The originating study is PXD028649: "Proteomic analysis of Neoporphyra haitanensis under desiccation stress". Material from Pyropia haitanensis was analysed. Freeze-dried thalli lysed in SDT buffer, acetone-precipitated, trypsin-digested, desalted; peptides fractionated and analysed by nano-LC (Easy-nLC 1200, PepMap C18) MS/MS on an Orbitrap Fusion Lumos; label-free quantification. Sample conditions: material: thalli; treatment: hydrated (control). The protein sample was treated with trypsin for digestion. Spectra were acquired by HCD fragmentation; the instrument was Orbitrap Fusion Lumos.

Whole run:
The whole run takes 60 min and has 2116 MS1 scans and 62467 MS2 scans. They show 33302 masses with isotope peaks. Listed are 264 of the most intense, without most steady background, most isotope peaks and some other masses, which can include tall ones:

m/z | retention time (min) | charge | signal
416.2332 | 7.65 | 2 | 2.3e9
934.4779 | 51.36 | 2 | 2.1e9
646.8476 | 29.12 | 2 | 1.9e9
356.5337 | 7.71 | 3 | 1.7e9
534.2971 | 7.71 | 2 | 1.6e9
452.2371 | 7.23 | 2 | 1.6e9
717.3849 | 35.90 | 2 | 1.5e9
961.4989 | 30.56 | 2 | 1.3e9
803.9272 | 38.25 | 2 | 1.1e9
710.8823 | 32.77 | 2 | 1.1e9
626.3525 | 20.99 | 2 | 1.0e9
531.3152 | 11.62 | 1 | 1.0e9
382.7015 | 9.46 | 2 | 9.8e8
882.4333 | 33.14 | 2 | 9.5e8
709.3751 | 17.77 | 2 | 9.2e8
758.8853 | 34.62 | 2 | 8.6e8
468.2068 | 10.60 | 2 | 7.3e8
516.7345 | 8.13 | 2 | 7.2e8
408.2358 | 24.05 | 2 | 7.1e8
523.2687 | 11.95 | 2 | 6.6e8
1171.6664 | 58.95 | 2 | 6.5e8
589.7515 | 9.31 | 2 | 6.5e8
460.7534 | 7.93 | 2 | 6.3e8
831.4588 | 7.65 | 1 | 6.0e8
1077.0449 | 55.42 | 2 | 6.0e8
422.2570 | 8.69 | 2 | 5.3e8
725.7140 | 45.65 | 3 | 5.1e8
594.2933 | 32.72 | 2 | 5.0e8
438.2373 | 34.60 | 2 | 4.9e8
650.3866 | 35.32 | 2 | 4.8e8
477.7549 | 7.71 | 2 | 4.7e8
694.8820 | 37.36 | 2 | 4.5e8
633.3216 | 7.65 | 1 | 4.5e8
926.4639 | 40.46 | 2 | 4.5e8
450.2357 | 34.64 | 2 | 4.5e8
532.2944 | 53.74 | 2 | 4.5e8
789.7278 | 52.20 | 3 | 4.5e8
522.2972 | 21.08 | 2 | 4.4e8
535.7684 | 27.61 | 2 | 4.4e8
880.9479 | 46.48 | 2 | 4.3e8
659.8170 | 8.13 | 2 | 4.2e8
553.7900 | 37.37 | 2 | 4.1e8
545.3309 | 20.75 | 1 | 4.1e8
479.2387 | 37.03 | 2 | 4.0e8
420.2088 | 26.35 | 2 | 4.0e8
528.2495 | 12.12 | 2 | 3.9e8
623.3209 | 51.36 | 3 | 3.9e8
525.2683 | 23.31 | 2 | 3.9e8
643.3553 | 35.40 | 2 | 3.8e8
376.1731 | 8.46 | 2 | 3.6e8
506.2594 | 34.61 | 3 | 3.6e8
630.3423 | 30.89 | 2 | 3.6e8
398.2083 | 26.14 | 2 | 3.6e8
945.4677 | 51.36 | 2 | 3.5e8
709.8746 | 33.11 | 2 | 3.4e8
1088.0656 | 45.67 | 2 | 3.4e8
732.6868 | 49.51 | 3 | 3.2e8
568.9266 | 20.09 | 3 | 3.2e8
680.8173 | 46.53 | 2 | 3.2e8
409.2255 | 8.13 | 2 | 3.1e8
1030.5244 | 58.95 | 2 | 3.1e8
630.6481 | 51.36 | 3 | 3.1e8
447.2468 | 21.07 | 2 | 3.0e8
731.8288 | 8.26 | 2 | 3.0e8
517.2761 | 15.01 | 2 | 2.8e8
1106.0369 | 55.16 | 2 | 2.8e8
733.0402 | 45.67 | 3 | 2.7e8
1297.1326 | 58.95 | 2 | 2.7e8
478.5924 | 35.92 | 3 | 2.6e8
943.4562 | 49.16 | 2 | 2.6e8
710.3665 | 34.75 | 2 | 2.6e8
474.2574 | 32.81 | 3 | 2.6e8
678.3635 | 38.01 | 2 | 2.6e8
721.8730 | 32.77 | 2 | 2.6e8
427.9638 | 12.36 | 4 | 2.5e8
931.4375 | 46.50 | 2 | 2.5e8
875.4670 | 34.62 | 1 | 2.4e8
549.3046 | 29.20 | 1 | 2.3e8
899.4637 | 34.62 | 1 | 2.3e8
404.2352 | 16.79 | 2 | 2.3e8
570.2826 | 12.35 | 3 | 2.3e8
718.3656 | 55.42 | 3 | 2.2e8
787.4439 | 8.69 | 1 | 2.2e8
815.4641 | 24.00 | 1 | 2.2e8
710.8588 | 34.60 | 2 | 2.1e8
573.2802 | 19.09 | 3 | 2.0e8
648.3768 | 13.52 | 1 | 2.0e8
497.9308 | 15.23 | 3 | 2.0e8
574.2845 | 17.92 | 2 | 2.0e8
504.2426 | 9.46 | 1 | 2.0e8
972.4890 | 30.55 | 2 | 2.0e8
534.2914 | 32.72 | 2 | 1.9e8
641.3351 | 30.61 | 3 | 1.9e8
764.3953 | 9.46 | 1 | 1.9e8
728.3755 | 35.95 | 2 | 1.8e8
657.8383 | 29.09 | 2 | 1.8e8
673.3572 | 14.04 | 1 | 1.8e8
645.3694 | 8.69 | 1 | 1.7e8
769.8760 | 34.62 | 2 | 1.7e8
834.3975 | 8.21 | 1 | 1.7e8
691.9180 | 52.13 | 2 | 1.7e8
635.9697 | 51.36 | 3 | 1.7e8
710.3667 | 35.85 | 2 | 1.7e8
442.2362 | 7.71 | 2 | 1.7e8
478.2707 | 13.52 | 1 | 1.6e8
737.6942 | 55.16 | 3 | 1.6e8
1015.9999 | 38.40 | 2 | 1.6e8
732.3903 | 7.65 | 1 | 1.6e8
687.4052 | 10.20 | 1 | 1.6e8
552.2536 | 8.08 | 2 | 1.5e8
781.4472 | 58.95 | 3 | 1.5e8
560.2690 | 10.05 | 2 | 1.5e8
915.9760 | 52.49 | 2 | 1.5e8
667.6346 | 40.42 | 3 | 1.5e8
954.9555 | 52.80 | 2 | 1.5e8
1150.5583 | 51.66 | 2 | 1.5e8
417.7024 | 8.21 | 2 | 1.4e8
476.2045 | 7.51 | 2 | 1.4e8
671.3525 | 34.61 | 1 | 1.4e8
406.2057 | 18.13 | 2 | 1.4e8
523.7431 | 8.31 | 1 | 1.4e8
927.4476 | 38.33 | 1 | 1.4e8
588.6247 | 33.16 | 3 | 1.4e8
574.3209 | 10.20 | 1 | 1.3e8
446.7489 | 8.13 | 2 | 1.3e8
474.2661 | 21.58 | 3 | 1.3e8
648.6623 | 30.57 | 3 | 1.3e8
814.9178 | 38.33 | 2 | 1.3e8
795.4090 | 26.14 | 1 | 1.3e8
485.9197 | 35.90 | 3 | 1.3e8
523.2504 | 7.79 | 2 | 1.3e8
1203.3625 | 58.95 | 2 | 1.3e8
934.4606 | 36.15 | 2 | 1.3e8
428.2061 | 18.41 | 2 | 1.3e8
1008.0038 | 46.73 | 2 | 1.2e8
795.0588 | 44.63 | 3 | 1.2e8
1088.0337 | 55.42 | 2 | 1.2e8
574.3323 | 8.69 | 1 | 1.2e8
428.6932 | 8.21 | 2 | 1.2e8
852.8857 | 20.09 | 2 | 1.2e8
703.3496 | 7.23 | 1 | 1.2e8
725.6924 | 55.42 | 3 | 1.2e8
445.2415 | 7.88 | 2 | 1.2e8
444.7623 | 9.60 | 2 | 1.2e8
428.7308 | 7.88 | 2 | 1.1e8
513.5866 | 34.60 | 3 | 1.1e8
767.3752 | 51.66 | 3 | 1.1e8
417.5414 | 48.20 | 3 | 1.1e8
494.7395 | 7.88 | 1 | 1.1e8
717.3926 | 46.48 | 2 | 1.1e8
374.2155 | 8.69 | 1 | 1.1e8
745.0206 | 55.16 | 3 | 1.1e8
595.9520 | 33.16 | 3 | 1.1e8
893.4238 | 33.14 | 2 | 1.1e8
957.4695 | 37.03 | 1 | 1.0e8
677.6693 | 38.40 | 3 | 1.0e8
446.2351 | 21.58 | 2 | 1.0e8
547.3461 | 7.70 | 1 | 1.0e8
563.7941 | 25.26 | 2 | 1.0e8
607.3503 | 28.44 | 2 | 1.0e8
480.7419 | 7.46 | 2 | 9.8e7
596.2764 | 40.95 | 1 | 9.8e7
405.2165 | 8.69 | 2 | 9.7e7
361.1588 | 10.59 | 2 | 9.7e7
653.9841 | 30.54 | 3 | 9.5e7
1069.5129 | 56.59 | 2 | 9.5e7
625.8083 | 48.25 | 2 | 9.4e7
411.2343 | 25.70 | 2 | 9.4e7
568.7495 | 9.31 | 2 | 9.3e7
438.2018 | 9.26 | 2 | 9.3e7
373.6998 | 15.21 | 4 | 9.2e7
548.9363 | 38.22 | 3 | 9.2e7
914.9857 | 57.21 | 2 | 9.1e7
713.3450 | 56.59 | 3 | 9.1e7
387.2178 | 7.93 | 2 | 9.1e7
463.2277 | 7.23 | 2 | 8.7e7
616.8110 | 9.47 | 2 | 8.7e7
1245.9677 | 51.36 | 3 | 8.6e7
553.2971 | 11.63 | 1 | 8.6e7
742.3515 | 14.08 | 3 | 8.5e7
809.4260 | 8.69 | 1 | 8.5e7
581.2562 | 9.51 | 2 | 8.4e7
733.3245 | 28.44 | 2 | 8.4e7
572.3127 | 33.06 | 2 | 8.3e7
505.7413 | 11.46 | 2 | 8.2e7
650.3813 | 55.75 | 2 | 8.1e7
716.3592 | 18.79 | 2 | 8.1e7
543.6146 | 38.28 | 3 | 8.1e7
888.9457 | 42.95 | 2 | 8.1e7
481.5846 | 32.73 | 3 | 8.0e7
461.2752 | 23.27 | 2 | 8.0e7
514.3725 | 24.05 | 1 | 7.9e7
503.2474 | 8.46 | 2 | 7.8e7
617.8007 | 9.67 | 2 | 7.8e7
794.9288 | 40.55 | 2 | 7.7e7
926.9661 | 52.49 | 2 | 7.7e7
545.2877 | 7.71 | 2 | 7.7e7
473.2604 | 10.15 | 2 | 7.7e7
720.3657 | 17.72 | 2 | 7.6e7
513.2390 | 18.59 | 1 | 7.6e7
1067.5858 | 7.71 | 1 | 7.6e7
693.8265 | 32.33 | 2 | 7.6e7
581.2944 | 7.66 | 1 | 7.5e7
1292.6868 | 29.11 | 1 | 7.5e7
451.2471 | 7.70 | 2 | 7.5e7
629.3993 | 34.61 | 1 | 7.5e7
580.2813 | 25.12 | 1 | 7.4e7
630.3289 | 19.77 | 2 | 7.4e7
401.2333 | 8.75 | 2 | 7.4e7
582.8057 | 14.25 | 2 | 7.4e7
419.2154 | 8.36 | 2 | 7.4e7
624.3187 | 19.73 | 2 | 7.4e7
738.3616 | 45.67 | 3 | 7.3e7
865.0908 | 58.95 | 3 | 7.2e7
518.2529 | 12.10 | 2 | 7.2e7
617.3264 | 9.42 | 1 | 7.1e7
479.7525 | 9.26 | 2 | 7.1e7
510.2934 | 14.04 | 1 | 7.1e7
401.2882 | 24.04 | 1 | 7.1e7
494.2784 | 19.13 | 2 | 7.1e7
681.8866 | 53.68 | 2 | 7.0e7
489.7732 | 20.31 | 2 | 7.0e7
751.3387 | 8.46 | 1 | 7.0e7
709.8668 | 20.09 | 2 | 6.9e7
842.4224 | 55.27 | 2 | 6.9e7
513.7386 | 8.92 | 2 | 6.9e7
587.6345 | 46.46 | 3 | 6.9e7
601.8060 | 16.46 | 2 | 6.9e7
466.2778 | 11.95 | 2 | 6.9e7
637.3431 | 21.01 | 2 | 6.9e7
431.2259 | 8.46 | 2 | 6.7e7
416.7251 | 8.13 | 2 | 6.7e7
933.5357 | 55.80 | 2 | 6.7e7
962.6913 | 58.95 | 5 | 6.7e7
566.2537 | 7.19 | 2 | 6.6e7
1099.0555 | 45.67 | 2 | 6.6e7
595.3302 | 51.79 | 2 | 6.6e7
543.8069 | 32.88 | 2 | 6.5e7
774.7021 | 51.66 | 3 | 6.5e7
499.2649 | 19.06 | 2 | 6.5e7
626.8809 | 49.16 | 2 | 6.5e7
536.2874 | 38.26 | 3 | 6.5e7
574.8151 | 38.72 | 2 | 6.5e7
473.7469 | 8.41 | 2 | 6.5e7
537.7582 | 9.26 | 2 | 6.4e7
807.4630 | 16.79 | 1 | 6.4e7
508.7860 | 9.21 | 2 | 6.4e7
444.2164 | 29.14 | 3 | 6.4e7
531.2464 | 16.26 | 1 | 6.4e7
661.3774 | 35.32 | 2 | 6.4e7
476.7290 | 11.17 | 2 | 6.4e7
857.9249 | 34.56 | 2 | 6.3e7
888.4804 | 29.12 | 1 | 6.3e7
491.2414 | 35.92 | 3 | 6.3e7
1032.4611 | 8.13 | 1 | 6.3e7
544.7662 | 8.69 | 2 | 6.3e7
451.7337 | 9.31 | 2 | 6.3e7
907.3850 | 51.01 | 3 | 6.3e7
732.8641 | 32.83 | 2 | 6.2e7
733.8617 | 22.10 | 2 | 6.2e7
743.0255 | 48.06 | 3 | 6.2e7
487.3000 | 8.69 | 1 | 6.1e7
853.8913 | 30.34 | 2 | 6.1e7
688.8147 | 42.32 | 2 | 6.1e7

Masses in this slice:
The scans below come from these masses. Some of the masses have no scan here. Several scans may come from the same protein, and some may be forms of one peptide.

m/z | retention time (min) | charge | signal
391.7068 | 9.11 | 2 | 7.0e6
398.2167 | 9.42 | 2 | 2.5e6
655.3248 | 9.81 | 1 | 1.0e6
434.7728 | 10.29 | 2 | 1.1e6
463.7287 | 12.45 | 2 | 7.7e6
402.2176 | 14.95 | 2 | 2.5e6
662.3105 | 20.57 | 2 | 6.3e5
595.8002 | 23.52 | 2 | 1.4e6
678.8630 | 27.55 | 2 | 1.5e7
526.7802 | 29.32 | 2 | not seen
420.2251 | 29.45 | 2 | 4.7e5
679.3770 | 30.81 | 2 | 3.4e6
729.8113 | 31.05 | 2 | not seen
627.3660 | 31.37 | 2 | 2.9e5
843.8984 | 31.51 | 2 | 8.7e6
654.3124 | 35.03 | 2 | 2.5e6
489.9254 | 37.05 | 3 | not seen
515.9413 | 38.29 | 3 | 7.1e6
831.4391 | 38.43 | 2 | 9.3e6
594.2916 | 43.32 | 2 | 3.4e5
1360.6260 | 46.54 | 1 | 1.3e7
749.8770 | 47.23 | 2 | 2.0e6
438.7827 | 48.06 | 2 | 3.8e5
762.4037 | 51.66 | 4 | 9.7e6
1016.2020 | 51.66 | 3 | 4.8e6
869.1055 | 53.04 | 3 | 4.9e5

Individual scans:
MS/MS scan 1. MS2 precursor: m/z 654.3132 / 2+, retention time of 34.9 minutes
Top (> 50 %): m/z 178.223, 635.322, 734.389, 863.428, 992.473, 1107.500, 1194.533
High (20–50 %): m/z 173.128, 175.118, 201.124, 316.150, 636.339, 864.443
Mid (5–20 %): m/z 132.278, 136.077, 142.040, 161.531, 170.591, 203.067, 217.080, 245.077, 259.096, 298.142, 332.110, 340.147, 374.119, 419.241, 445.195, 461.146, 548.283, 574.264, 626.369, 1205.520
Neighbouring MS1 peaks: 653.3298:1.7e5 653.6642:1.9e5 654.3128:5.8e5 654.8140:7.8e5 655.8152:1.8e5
Best hit: LSDEEVSEMIR
How sure: 0.99
Source protein: Uncharacterized protein (I4F81_002976, A0ACC3BR62, Pyropia yezoensis)
Assignments:
y5 635.322
y9 1107.500
y6 734.389
y10 1194.533
y7 863.428
y8 992.473
a2 173.128
y1 175.118
b2 201.124
b3 316.150
y4 548.283
DE internal 245.077
y3 419.241
b4 445.195
DEE internal 374.119
SDE internal 332.110
b3-H2O 298.142
SD internal 203.067

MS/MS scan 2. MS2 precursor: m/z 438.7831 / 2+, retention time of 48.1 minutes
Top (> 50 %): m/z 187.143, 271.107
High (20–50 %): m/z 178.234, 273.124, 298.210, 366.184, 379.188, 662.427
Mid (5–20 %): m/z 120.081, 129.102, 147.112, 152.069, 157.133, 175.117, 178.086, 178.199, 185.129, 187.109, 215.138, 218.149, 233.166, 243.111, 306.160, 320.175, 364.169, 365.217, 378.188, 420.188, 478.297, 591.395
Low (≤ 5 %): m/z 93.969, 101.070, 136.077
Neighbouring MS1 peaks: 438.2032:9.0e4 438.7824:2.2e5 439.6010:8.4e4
Best hit: TLALLFAK
How sure: 0.95
Source protein: Uncharacterized protein (I4F81_009400, A0ACC3C9Y0, Pyropia yezoensis)
Assignments:
a2 187.143
y6 662.427
LAL internal 298.210
b2 215.138
y3 365.217
y2 218.149
y4 478.297
y1 147.112
y1-H2O 129.102
immonium F 120.081

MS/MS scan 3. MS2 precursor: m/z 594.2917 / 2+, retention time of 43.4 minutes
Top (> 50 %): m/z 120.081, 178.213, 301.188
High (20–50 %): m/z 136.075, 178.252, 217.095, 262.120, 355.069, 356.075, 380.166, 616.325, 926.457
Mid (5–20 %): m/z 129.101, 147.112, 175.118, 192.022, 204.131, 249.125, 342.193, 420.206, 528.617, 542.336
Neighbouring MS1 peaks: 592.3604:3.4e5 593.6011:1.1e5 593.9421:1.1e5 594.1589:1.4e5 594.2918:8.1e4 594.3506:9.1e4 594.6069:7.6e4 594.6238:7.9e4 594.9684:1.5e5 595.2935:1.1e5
Best hit: FNYFSIDPGK
How sure: 0.85
Next best: something unlisted (confidence 0.15)
Assignments:
y3 301.188
immonium F 120.081
immonium Y 136.075
b2 262.120
y8 926.457
y6 616.325
y2 204.131
y1 147.112
y1-H2O 129.101

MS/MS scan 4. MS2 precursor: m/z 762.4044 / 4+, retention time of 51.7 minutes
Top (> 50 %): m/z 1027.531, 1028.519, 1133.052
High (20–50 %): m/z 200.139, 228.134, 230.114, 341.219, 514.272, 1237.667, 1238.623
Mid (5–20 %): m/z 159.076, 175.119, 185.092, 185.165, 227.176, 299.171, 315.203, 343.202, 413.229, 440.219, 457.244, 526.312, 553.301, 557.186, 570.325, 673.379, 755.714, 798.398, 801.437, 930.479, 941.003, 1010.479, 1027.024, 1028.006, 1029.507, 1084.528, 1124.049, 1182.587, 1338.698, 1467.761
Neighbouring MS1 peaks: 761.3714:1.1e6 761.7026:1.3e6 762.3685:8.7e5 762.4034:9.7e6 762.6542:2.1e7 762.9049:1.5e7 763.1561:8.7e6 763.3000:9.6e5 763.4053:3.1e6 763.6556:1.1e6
Best hit: SAAINIIVPDGDGDIKETPIPEQFLTHR
How sure: 0.99
Source protein: Uncharacterized protein (I4F81_000051, A0ACC3BIS4, Pyropia yezoensis)
Assignments:
y8 1027.531
y20^2+ 1133.052
b3 230.114
y8^2+ 514.272
IN internal 228.134
y10 1237.667
INI internal 341.219
IN-CO internal 200.139
y20^3+ 755.714
b2 159.076
y6 801.437
y18^2+ 1027.024
y11 1338.698
b6 570.325
b4 343.202
PDGDGD internal 557.186
y5 673.379
b5 457.244
b5-NH3 440.219
y21^2+ 1182.587
y12 1467.761
y19^2+ 1084.528
y7 930.479
y16^2+ 941.003
a4 315.203
b6-NH3 553.301
y1 175.119
y4 526.312
AIN internal 299.171
y3 413.229
II internal 227.176
y20-H2O^2+ 1124.049

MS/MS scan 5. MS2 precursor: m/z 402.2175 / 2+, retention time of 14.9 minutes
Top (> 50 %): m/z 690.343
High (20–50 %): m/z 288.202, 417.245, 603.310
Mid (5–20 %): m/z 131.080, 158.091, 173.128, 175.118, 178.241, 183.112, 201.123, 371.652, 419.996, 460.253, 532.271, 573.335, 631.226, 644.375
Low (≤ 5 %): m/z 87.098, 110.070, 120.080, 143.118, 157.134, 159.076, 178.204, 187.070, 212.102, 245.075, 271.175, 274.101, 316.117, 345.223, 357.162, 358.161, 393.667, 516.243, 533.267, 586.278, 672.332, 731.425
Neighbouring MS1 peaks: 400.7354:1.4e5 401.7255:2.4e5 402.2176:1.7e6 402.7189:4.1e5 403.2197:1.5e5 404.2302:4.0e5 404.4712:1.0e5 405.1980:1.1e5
Best hit: ISADELR
How sure: 0.99
Source protein: Uncharacterized protein (I4F81_002976, A0ACC3BR62, Pyropia yezoensis)
Assignments:
y6 690.343
y5 603.310
y2 288.202
y3 417.245
y1 175.118
a2 173.128
y4 532.271
SA-CO internal 131.080
b2 201.123
b2-H2O 183.112
y1-NH3 158.091
SA internal 159.076
y2-NH3 271.175
y6-H2O 672.332
DE internal 245.075
SAD internal 274.101
y5-NH3 586.278
AD internal 187.070
DEL internal 358.161

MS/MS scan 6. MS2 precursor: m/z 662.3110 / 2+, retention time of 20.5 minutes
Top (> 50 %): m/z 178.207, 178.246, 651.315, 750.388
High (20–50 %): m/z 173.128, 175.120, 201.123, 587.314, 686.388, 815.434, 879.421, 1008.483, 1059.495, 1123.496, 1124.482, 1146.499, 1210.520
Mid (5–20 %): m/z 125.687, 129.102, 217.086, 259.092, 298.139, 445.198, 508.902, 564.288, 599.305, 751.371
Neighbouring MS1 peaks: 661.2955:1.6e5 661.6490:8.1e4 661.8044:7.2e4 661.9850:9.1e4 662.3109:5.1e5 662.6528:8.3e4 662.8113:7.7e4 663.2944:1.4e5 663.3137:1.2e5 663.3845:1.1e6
Against scan 1, this peptide measures about 16.00 Da heavier. Recurring here: scan 1's b2, b4 and y1. Moved by the same mass: that scan's y4 to 564.288, y5 to 651.315, y6 to 750.388, y7 to 879.421, y8 to 1008.483.
Best hit: LSDEEVSEM(ox)IR
How sure: 0.99
Source protein: Uncharacterized protein (I4F81_002976, A0ACC3BR62, Pyropia yezoensis)
Assignments:
y5 651.315
y6 750.388
y7 879.421
y5-CH4SO 587.314
y6-CH4SO 686.388
y9-CH4SO 1059.495
y9 1123.496
y10 1210.520
a2 173.128
y7-CH4SO 815.434
b2 201.123
y8 1008.483
y1 175.120
y4 564.288
b3-H2O 298.139
b4 445.198
EE internal 259.092

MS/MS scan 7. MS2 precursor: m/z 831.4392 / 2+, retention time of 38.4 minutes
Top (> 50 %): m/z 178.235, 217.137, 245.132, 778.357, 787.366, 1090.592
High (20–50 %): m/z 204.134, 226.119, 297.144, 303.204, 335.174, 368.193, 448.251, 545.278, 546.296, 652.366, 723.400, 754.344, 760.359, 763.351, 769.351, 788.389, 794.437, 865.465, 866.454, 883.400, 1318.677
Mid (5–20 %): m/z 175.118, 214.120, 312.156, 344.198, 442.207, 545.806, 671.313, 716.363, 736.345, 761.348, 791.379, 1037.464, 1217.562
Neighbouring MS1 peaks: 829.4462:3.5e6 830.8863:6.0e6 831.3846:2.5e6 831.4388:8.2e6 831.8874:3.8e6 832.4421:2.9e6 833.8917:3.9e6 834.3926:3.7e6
Best hit: MLVNNPQAAASYVVGK
How sure: 0.99
Source protein: Uncharacterized protein (I4F81_003209, A0ACC3BSD0, Pyropia yezoensis)
Assignments:
y11 1090.592
a2 217.137
b2 245.132
y3 303.204
y2 204.134
y9 865.465
y7 723.400
y8 794.437
y6 652.366
PQ internal 226.119
y13 1318.677
PQAA internal 368.193
b3 344.198
y11^2+ 545.806
VN internal 214.120

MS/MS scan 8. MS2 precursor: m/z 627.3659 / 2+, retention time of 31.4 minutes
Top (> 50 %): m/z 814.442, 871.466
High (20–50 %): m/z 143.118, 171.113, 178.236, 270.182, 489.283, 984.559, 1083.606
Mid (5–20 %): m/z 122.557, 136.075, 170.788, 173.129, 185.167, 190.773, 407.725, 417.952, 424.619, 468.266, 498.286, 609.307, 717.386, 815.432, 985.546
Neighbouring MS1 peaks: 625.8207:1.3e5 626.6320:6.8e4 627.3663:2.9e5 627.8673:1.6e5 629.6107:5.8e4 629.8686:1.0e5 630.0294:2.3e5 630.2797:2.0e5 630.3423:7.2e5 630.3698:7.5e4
Best hit: AVVLGPEVGVGTR
How sure: 0.99
Source protein: Uncharacterized protein (I4F81_009400, A0ACC3C9Y0, Pyropia yezoensis)
Assignments:
y9 871.466
y8 814.442
y10 984.559
b3 270.182
b2 171.113
y11 1083.606
y5 489.283
a2 143.118
y7 717.386
y8^2+ 407.725

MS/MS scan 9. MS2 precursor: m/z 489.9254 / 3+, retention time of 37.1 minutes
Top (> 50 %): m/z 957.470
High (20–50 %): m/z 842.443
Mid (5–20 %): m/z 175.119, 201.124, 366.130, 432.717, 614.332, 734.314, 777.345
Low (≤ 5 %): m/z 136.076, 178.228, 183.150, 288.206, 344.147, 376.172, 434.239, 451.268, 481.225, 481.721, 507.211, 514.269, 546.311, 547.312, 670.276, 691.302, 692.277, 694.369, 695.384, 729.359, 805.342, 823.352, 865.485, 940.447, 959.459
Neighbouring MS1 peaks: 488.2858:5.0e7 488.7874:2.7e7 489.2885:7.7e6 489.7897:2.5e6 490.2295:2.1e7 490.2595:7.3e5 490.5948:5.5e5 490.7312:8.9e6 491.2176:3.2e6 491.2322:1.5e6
Best hit: ETPIPEQFLTHR
How sure: 0.60
Next best: something unlisted (confidence 0.40)
Source protein: Uncharacterized protein (I4F81_000051, A0ACC3BIS4, Pyropia yezoensis), if the peptide is right
Assignments:
y1 175.119
y8^2+ 514.269

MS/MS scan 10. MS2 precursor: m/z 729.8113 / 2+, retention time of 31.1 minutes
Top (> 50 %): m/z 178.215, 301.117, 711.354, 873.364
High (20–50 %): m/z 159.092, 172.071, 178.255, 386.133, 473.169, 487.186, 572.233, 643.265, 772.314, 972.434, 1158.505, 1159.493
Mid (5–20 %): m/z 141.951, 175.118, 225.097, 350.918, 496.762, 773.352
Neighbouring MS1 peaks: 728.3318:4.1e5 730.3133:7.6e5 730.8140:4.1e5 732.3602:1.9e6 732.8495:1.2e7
Best hit: NGEWVTEAVSHDD
How sure: 0.99
Source protein: Uncharacterized protein (I4F81_000051, A0ACC3BIS4, Pyropia yezoensis)
Assignments:
y8 873.364
b3 301.117
b2 172.071
y4 473.169
y3 386.133
y10 1158.505
y9 972.434
y6 643.265
y7 772.314
b4 487.186
immonium W 159.092
y5 572.233

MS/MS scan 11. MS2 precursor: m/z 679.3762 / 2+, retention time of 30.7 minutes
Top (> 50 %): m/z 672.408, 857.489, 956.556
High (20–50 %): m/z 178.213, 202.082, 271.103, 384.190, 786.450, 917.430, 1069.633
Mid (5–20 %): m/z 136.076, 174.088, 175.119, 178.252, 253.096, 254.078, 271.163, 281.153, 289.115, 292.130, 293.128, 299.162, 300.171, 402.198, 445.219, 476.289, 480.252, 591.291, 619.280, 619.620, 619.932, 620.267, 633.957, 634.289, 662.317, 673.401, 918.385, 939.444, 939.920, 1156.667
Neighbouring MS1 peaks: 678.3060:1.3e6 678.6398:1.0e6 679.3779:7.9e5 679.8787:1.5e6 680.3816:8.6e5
Best hit: NSSLVANPVSTIR
How sure: 0.99
Source protein: Uncharacterized protein (I4F81_000062, A0ACC3BHT7, Pyropia yezoensis)
Assignments:
y8 857.489
y9 956.556
y6 672.408
y7 786.450
b3-H2O 271.103
b2 202.082
b4-H2O 384.190
y10 1069.633
y11 1156.667
y1 175.119
b3 289.115
a2 174.088
b4 402.198
y4 476.289

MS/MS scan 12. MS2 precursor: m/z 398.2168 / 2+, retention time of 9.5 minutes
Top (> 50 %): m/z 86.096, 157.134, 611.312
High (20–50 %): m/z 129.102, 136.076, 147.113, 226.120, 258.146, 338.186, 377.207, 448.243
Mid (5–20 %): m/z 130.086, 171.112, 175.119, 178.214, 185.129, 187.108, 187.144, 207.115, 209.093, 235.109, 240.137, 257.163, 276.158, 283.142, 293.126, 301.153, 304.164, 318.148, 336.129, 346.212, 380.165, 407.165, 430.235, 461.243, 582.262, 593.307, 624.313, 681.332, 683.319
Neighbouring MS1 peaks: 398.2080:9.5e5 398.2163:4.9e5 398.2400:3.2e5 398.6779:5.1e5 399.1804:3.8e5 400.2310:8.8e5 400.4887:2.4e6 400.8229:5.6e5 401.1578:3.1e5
Best hit: AIYATEK
How sure: 0.90
Source protein: Uncharacterized protein (I4F81_006745, A0ACC3C1X2, Pyropia yezoensis)
Assignments:
a2 157.134
immonium L/I 86.096
y5 611.312
immonium Y 136.076
y1-H2O 129.102
y3 377.207
y4 448.243
y2-H2O 258.146
y1 147.113
y2 276.158
YA internal 235.109
b2 185.129
YA-CO internal 207.115
y1-NH3 130.086
y5-H2O 593.307
y4-H2O 430.235

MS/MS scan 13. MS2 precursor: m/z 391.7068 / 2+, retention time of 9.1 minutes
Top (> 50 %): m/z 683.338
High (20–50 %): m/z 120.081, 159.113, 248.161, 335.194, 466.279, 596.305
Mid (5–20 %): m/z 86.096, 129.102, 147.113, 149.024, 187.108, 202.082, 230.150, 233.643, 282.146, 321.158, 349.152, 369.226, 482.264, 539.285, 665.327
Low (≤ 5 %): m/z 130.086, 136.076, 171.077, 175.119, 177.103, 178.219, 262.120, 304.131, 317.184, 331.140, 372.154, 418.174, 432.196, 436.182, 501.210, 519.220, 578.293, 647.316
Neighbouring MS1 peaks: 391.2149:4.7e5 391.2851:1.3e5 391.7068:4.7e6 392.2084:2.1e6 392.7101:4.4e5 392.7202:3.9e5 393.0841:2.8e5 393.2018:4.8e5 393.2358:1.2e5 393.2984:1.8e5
Best hit: VSGGFSTK
How sure: 0.99
Source protein: Uncharacterized protein (I4F81_003209, A0ACC3BSD0, Pyropia yezoensis)
Assignments:
y7 683.338
y6 596.305
y3 335.194
a2 159.113
y2 248.161
immonium F 120.081
b2 187.108
y1 147.113
y7-H2O 665.327
y1-H2O 129.102
SGGF internal 349.152
y5 539.285
y4 482.264
SGG internal 202.082
y2-H2O 230.150
GGF internal 262.120
y3-H2O 317.184
y1-NH3 130.086
y6-H2O 578.293

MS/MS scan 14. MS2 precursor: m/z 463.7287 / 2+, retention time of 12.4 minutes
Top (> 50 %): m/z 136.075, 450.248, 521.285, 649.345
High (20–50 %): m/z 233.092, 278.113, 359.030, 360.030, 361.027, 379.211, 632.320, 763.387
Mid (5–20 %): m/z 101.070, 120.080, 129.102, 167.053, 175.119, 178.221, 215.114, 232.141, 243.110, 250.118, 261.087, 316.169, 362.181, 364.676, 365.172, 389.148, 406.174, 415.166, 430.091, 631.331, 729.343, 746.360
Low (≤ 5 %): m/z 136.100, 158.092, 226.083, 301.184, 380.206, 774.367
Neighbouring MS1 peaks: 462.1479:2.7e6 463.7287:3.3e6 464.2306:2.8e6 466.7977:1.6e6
Best hit: YNQAAFGR
How sure: 0.99
Source protein: Uncharacterized protein (I4F81_003209, A0ACC3BSD0, Pyropia yezoensis)
Assignments:
immonium Y 136.075
y5 521.285
y4 450.248
y6 649.345
y3 379.211
y7 763.387
y6-NH3 632.320
b2 278.113
y2 232.141
b2-NH3 261.087
y7-NH3 746.360
b3-NH3 389.148
y1 175.119
y3-NH3 362.181
immonium Q 101.070
y2-NH3 215.114
NQ internal 243.110
b3 406.174
immonium F 120.080
a2 250.118
y1-NH3 158.092

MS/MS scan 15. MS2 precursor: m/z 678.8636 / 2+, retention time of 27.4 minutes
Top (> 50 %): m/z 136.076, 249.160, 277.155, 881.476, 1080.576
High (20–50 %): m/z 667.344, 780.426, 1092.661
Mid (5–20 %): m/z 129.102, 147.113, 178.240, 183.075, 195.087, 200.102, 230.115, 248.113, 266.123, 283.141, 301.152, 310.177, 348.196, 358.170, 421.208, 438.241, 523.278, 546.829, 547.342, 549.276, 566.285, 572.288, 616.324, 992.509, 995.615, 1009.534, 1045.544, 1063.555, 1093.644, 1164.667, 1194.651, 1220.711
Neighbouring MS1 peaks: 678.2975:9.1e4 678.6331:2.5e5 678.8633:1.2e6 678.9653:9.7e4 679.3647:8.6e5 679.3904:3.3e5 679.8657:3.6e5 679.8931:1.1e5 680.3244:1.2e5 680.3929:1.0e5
Best hit: YLAQTITQQYK
How sure: 0.99
Source protein: Uncharacterized protein (I4F81_003209, A0ACC3BSD0, Pyropia yezoensis)
Assignments:
a2 249.160
immonium Y 136.076
y7 881.476
y9 1080.576
b2 277.155
y5 667.344
y6 780.426
y8 1009.534
y8-NH3 992.509
y3 438.241
b3 348.196
y9-NH3 1063.555
AQ internal 200.102
y2 310.177
y4-NH3 549.276
AQT internal 301.152
AQT-H2O internal 283.141
QT internal 230.115
y3-NH3 421.208
y1 147.113
y1-H2O 129.102

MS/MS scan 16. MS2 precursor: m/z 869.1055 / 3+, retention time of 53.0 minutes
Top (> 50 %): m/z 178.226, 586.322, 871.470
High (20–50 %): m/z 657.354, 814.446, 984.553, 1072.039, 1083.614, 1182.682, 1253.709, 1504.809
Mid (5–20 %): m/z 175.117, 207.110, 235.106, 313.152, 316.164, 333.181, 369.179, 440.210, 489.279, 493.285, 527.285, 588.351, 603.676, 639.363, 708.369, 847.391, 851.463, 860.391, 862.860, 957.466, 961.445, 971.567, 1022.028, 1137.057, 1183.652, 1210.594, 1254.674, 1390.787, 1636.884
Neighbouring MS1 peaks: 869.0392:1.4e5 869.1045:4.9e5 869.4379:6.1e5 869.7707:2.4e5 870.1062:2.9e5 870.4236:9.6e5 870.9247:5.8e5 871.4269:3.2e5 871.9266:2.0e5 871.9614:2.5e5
Compared with scan 8, the neutral mass is about 1351.58 Da heavier. Recurring here: scan 8's y5, y8, y9, y10 and y11.
Best hit: VSFETGAFMMGGHAVVLGPEVGVGTR
How sure: 0.99
Source protein: Uncharacterized protein (I4F81_009400, A0ACC3C9Y0, Pyropia yezoensis)
Assignments:
y9 871.470
y11 1083.614
y10 984.553
y13 1253.709
y12 1182.682
y8 814.446
y16 1504.809
y22^2+ 1072.039
b3-H2O 316.164
b23^2+ 1137.057
SF internal 235.106
SF-CO internal 207.110
y1 175.117
y14 1390.787
y5 489.279
y6 588.351

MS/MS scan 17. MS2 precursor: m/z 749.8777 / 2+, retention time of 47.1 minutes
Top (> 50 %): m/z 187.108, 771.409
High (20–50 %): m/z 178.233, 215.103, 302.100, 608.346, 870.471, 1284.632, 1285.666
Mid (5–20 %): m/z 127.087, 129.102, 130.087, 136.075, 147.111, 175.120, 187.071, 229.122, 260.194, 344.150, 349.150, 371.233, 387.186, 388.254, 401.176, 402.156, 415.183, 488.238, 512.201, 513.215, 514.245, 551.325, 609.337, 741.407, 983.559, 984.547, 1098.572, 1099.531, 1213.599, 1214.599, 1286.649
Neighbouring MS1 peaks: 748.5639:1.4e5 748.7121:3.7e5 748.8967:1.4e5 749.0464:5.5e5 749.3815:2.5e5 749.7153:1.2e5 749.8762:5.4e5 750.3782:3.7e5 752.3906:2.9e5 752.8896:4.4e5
Best hit: DVADDLVYGYQLK
How sure: 0.99
Source protein: Uncharacterized protein (I4F81_006745, A0ACC3C1X2, Pyropia yezoensis)
Assignments:
a2 187.108
y6 771.409
b2 215.103
y7 870.471
y5 608.346
y11 1284.632
y8 983.559
y9 1098.572
GYQ internal 349.150
y4 551.325
AD internal 187.071
y3-NH3 371.233
ADDL internal 415.183
y3 388.254
y10 1213.599
y2 260.194
y1 147.111
immonium Y 136.075
y1-NH3 130.087
y1-H2O 129.102

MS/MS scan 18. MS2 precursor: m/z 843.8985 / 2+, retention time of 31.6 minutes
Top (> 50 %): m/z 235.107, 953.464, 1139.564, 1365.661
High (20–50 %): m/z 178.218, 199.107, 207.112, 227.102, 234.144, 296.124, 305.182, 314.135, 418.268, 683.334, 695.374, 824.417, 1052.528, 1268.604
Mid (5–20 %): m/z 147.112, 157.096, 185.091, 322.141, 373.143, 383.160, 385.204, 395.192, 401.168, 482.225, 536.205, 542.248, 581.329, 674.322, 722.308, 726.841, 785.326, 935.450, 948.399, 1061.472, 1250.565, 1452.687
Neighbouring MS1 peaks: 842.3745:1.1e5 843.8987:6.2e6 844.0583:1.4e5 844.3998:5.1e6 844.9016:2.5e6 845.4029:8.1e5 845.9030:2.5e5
Best hit: YASPESVEENYIASK
How sure: 0.99
Source protein: Uncharacterized protein (I4F81_003209, A0ACC3BSD0, Pyropia yezoensis)
Assignments:
y10 1139.564
y8 953.464
b2 235.107
y12 1365.661
y3 305.182
y12^2+ 683.334
a2 207.112
PE internal 227.102
y9 1052.528
y11 1268.604
SPE internal 314.135
y7 824.417
y2 234.144
PE-CO internal 199.107
SPE-H2O internal 296.124
y6 695.374
y4 418.268
b3 322.141
SP internal 185.091
y13 1452.687
SP-CO internal 157.096
y5 581.329
y12-H2O^2+ 674.322
y1 147.112
y8-H2O 935.450
y13^2+ 726.841
PESVE internal 542.248
SPES internal 401.168

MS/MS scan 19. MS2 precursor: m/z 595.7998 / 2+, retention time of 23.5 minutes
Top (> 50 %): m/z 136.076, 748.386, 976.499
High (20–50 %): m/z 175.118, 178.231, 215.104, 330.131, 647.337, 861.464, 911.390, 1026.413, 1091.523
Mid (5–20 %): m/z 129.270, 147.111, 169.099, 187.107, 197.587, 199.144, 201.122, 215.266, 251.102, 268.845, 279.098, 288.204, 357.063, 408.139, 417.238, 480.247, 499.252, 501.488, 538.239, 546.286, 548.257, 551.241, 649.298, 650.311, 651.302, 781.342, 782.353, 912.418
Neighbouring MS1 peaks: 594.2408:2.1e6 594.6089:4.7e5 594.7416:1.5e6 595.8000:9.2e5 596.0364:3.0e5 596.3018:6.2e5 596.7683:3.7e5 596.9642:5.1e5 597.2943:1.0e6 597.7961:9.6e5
Best hit: VDDLTTEELR
How sure: 0.99
Source protein: Uncharacterized protein (I4F81_009400, A0ACC3C9Y0, Pyropia yezoensis)
Assignments:
y6 748.386
y8 976.499
b3 330.131
y5 647.337
y9 1091.523
y1 175.118
y7 861.464
b2 215.104
a2 187.107
y4 546.286
y2 288.204
y8-NH3^2+ 480.247
y3 417.238

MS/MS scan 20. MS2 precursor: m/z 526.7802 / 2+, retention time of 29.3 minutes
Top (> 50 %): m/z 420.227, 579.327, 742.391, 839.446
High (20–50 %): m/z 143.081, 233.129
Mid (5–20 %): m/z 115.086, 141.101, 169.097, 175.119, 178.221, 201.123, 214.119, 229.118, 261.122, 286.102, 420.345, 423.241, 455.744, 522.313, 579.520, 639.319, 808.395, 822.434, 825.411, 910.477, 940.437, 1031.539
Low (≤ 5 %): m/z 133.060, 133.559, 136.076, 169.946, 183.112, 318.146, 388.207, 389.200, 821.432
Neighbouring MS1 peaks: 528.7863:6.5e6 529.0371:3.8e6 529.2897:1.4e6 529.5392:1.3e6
Best hit: AAAPYGVFTR
How sure: 0.99
Source protein: Uncharacterized protein (I4F81_003209, A0ACC3BSD0, Pyropia yezoensis)
Assignments:
y7 839.446
y7^2+ 420.227
y6 742.391
y5 579.327
b2 143.081
PY-CO internal 233.129
AP internal 169.097
a2 115.086
y8 910.477
PY internal 261.122
y3 423.241
y1 175.119
b3 214.119
y8^2+ 455.744
AP-CO internal 141.101
y4 522.313
immonium Y 136.076
PYG internal 318.146
y7-H2O 821.432

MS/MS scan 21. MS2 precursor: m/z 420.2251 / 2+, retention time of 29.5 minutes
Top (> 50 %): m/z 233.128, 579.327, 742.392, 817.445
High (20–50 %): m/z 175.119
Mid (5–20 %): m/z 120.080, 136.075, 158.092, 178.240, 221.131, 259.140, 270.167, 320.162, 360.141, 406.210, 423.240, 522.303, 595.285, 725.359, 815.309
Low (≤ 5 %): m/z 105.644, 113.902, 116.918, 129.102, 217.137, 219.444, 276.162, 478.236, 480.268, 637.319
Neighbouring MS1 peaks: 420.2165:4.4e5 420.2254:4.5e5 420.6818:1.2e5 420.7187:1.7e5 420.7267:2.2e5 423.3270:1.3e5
Relative to scan 20, the neutral mass is about 213.11 Da lighter. Recurring here: scan 20's y1, y3, y4, y5 and y6.
Best hit: PYGVFTR
How sure: 0.99
Source protein: Uncharacterized protein (I4F81_003209, A0ACC3BSD0, Pyropia yezoensis)
Assignments:
y6 742.392
y5 579.327
a2 233.128
y1 175.119
immonium Y 136.075
y3-NH3 406.210
y2-NH3 259.140
y3 423.240
y6-NH3 725.359
immonium F 120.080
YGV internal 320.162
y4 522.303
y1-NH3 158.092
y2 276.162

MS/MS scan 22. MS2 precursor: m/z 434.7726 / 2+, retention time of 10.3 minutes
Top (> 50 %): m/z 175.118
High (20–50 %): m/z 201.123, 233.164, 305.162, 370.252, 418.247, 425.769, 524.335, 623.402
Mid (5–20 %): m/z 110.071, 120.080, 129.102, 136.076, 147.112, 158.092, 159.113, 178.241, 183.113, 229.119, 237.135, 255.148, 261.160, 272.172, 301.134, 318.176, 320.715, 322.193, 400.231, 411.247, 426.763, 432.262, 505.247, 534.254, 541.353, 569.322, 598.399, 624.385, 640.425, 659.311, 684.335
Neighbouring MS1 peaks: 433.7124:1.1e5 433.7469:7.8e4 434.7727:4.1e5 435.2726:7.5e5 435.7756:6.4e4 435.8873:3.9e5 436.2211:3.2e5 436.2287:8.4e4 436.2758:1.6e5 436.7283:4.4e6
Best hit: EVVLRPR
How sure: 0.95
Source protein: Uncharacterized protein (I4F81_000062, A0ACC3BHT7, Pyropia yezoensis)
Assignments:
y1 175.118
a2 201.123
y5-NH3 623.402
p-H2O^2+ 425.769
y4-NH3 524.335
y6^2+ 370.252
y5 640.425
y2 272.172
y1-NH3 158.092
b2 229.119
y3-NH3 411.247
y5^2+ 320.715
y2-NH3 255.148
y4 541.353

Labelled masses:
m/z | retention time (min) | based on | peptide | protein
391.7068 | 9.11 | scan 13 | VSGGFSTK | Uncharacterized protein (A0ACC3BSD0)
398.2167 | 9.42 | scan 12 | AIYATEK | Uncharacterized protein (A0ACC3C1X2)
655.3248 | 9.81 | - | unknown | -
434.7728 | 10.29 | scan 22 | EVVLRPR | Uncharacterized protein (A0ACC3BHT7)
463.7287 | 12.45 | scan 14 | YNQAAFGR | Uncharacterized protein (A0ACC3BSD0)
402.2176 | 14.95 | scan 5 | ISADELR | Uncharacterized protein (A0ACC3BR62)
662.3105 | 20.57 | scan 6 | LSDEEVSEM(ox)IR | Uncharacterized protein (A0ACC3BR62)
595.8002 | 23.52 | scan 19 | VDDLTTEELR | Uncharacterized protein (A0ACC3C9Y0)
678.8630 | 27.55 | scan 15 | YLAQTITQQYK | Uncharacterized protein (A0ACC3BSD0)
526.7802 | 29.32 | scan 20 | AAAPYGVFTR | Uncharacterized protein (A0ACC3BSD0)
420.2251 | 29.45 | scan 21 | PYGVFTR | Uncharacterized protein (A0ACC3BSD0)
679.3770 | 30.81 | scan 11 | NSSLVANPVSTIR | Uncharacterized protein (A0ACC3BHT7)
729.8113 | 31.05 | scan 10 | NGEWVTEAVSHDD | Uncharacterized protein (A0ACC3BIS4)
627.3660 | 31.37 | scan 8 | AVVLGPEVGVGTR | Uncharacterized protein (A0ACC3C9Y0)
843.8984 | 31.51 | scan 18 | YASPESVEENYIASK | Uncharacterized protein (A0ACC3BSD0)
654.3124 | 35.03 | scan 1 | LSDEEVSEMIR | Uncharacterized protein (A0ACC3BR62)
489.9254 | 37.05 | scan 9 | ETPIPEQFLTHR (uncertain) | Uncharacterized protein (A0ACC3BIS4), if the peptide is right
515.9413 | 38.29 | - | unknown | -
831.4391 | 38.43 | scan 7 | MLVNNPQAAASYVVGK | Uncharacterized protein (A0ACC3BSD0)
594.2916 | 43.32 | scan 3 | FNYFSIDPGK | -
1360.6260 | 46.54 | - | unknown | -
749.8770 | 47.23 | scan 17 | DVADDLVYGYQLK | Uncharacterized protein (A0ACC3C1X2)
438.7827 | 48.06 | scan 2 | TLALLFAK | Uncharacterized protein (A0ACC3C9Y0)
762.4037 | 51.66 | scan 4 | SAAINIIVPDGDGDIKETPIPEQFLTHR | Uncharacterized protein (A0ACC3BIS4)
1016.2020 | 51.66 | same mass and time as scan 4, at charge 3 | SAAINIIVPDGDGDIKETPIPEQFLTHR | Uncharacterized protein (A0ACC3BIS4)
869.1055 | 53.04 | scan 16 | VSFETGAFMMGGHAVVLGPEVGVGTR | Uncharacterized protein (A0ACC3C9Y0)

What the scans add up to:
- Scans 1, 5 and 6: 2 peptides of Uncharacterized protein (I4F81_002976, A0ACC3BR62, Pyropia yezoensis). These scans cover residues 104-110 and 120-130 of its 151 residues.
- Scans 2, 8, 16 and 19: 4 peptides of Uncharacterized protein (I4F81_009400, A0ACC3C9Y0, Pyropia yezoensis). These scans cover residues 9-18, 44-51 and 58-83 of its 311 residues.
- Scans 4 and 10: 2 peptides of Uncharacterized protein (I4F81_000051, A0ACC3BIS4, Pyropia yezoensis). These scans cover residues 204-231 and 233-245 of its 245 residues. Scan 9 may belong here too.
- Scans 7, 13, 14, 15, 18, 20 and 21: 7 peptides of Uncharacterized protein (I4F81_003209, A0ACC3BSD0, Pyropia yezoensis). These scans cover residues 53-60, 74-84, 152-167, 177-191, 199-208 and 245-252 of its 280 residues.
- Scans 11 and 22: 2 peptides of Uncharacterized protein (I4F81_000062, A0ACC3BHT7, Pyropia yezoensis). These scans cover residues 319-325 and 388-400 of its 482 residues.
- Scans 12 and 17: 2 peptides of Uncharacterized protein (I4F81_006745, A0ACC3C1X2, Pyropia yezoensis). These scans cover residues 170-176 and 191-203 of its 240 residues.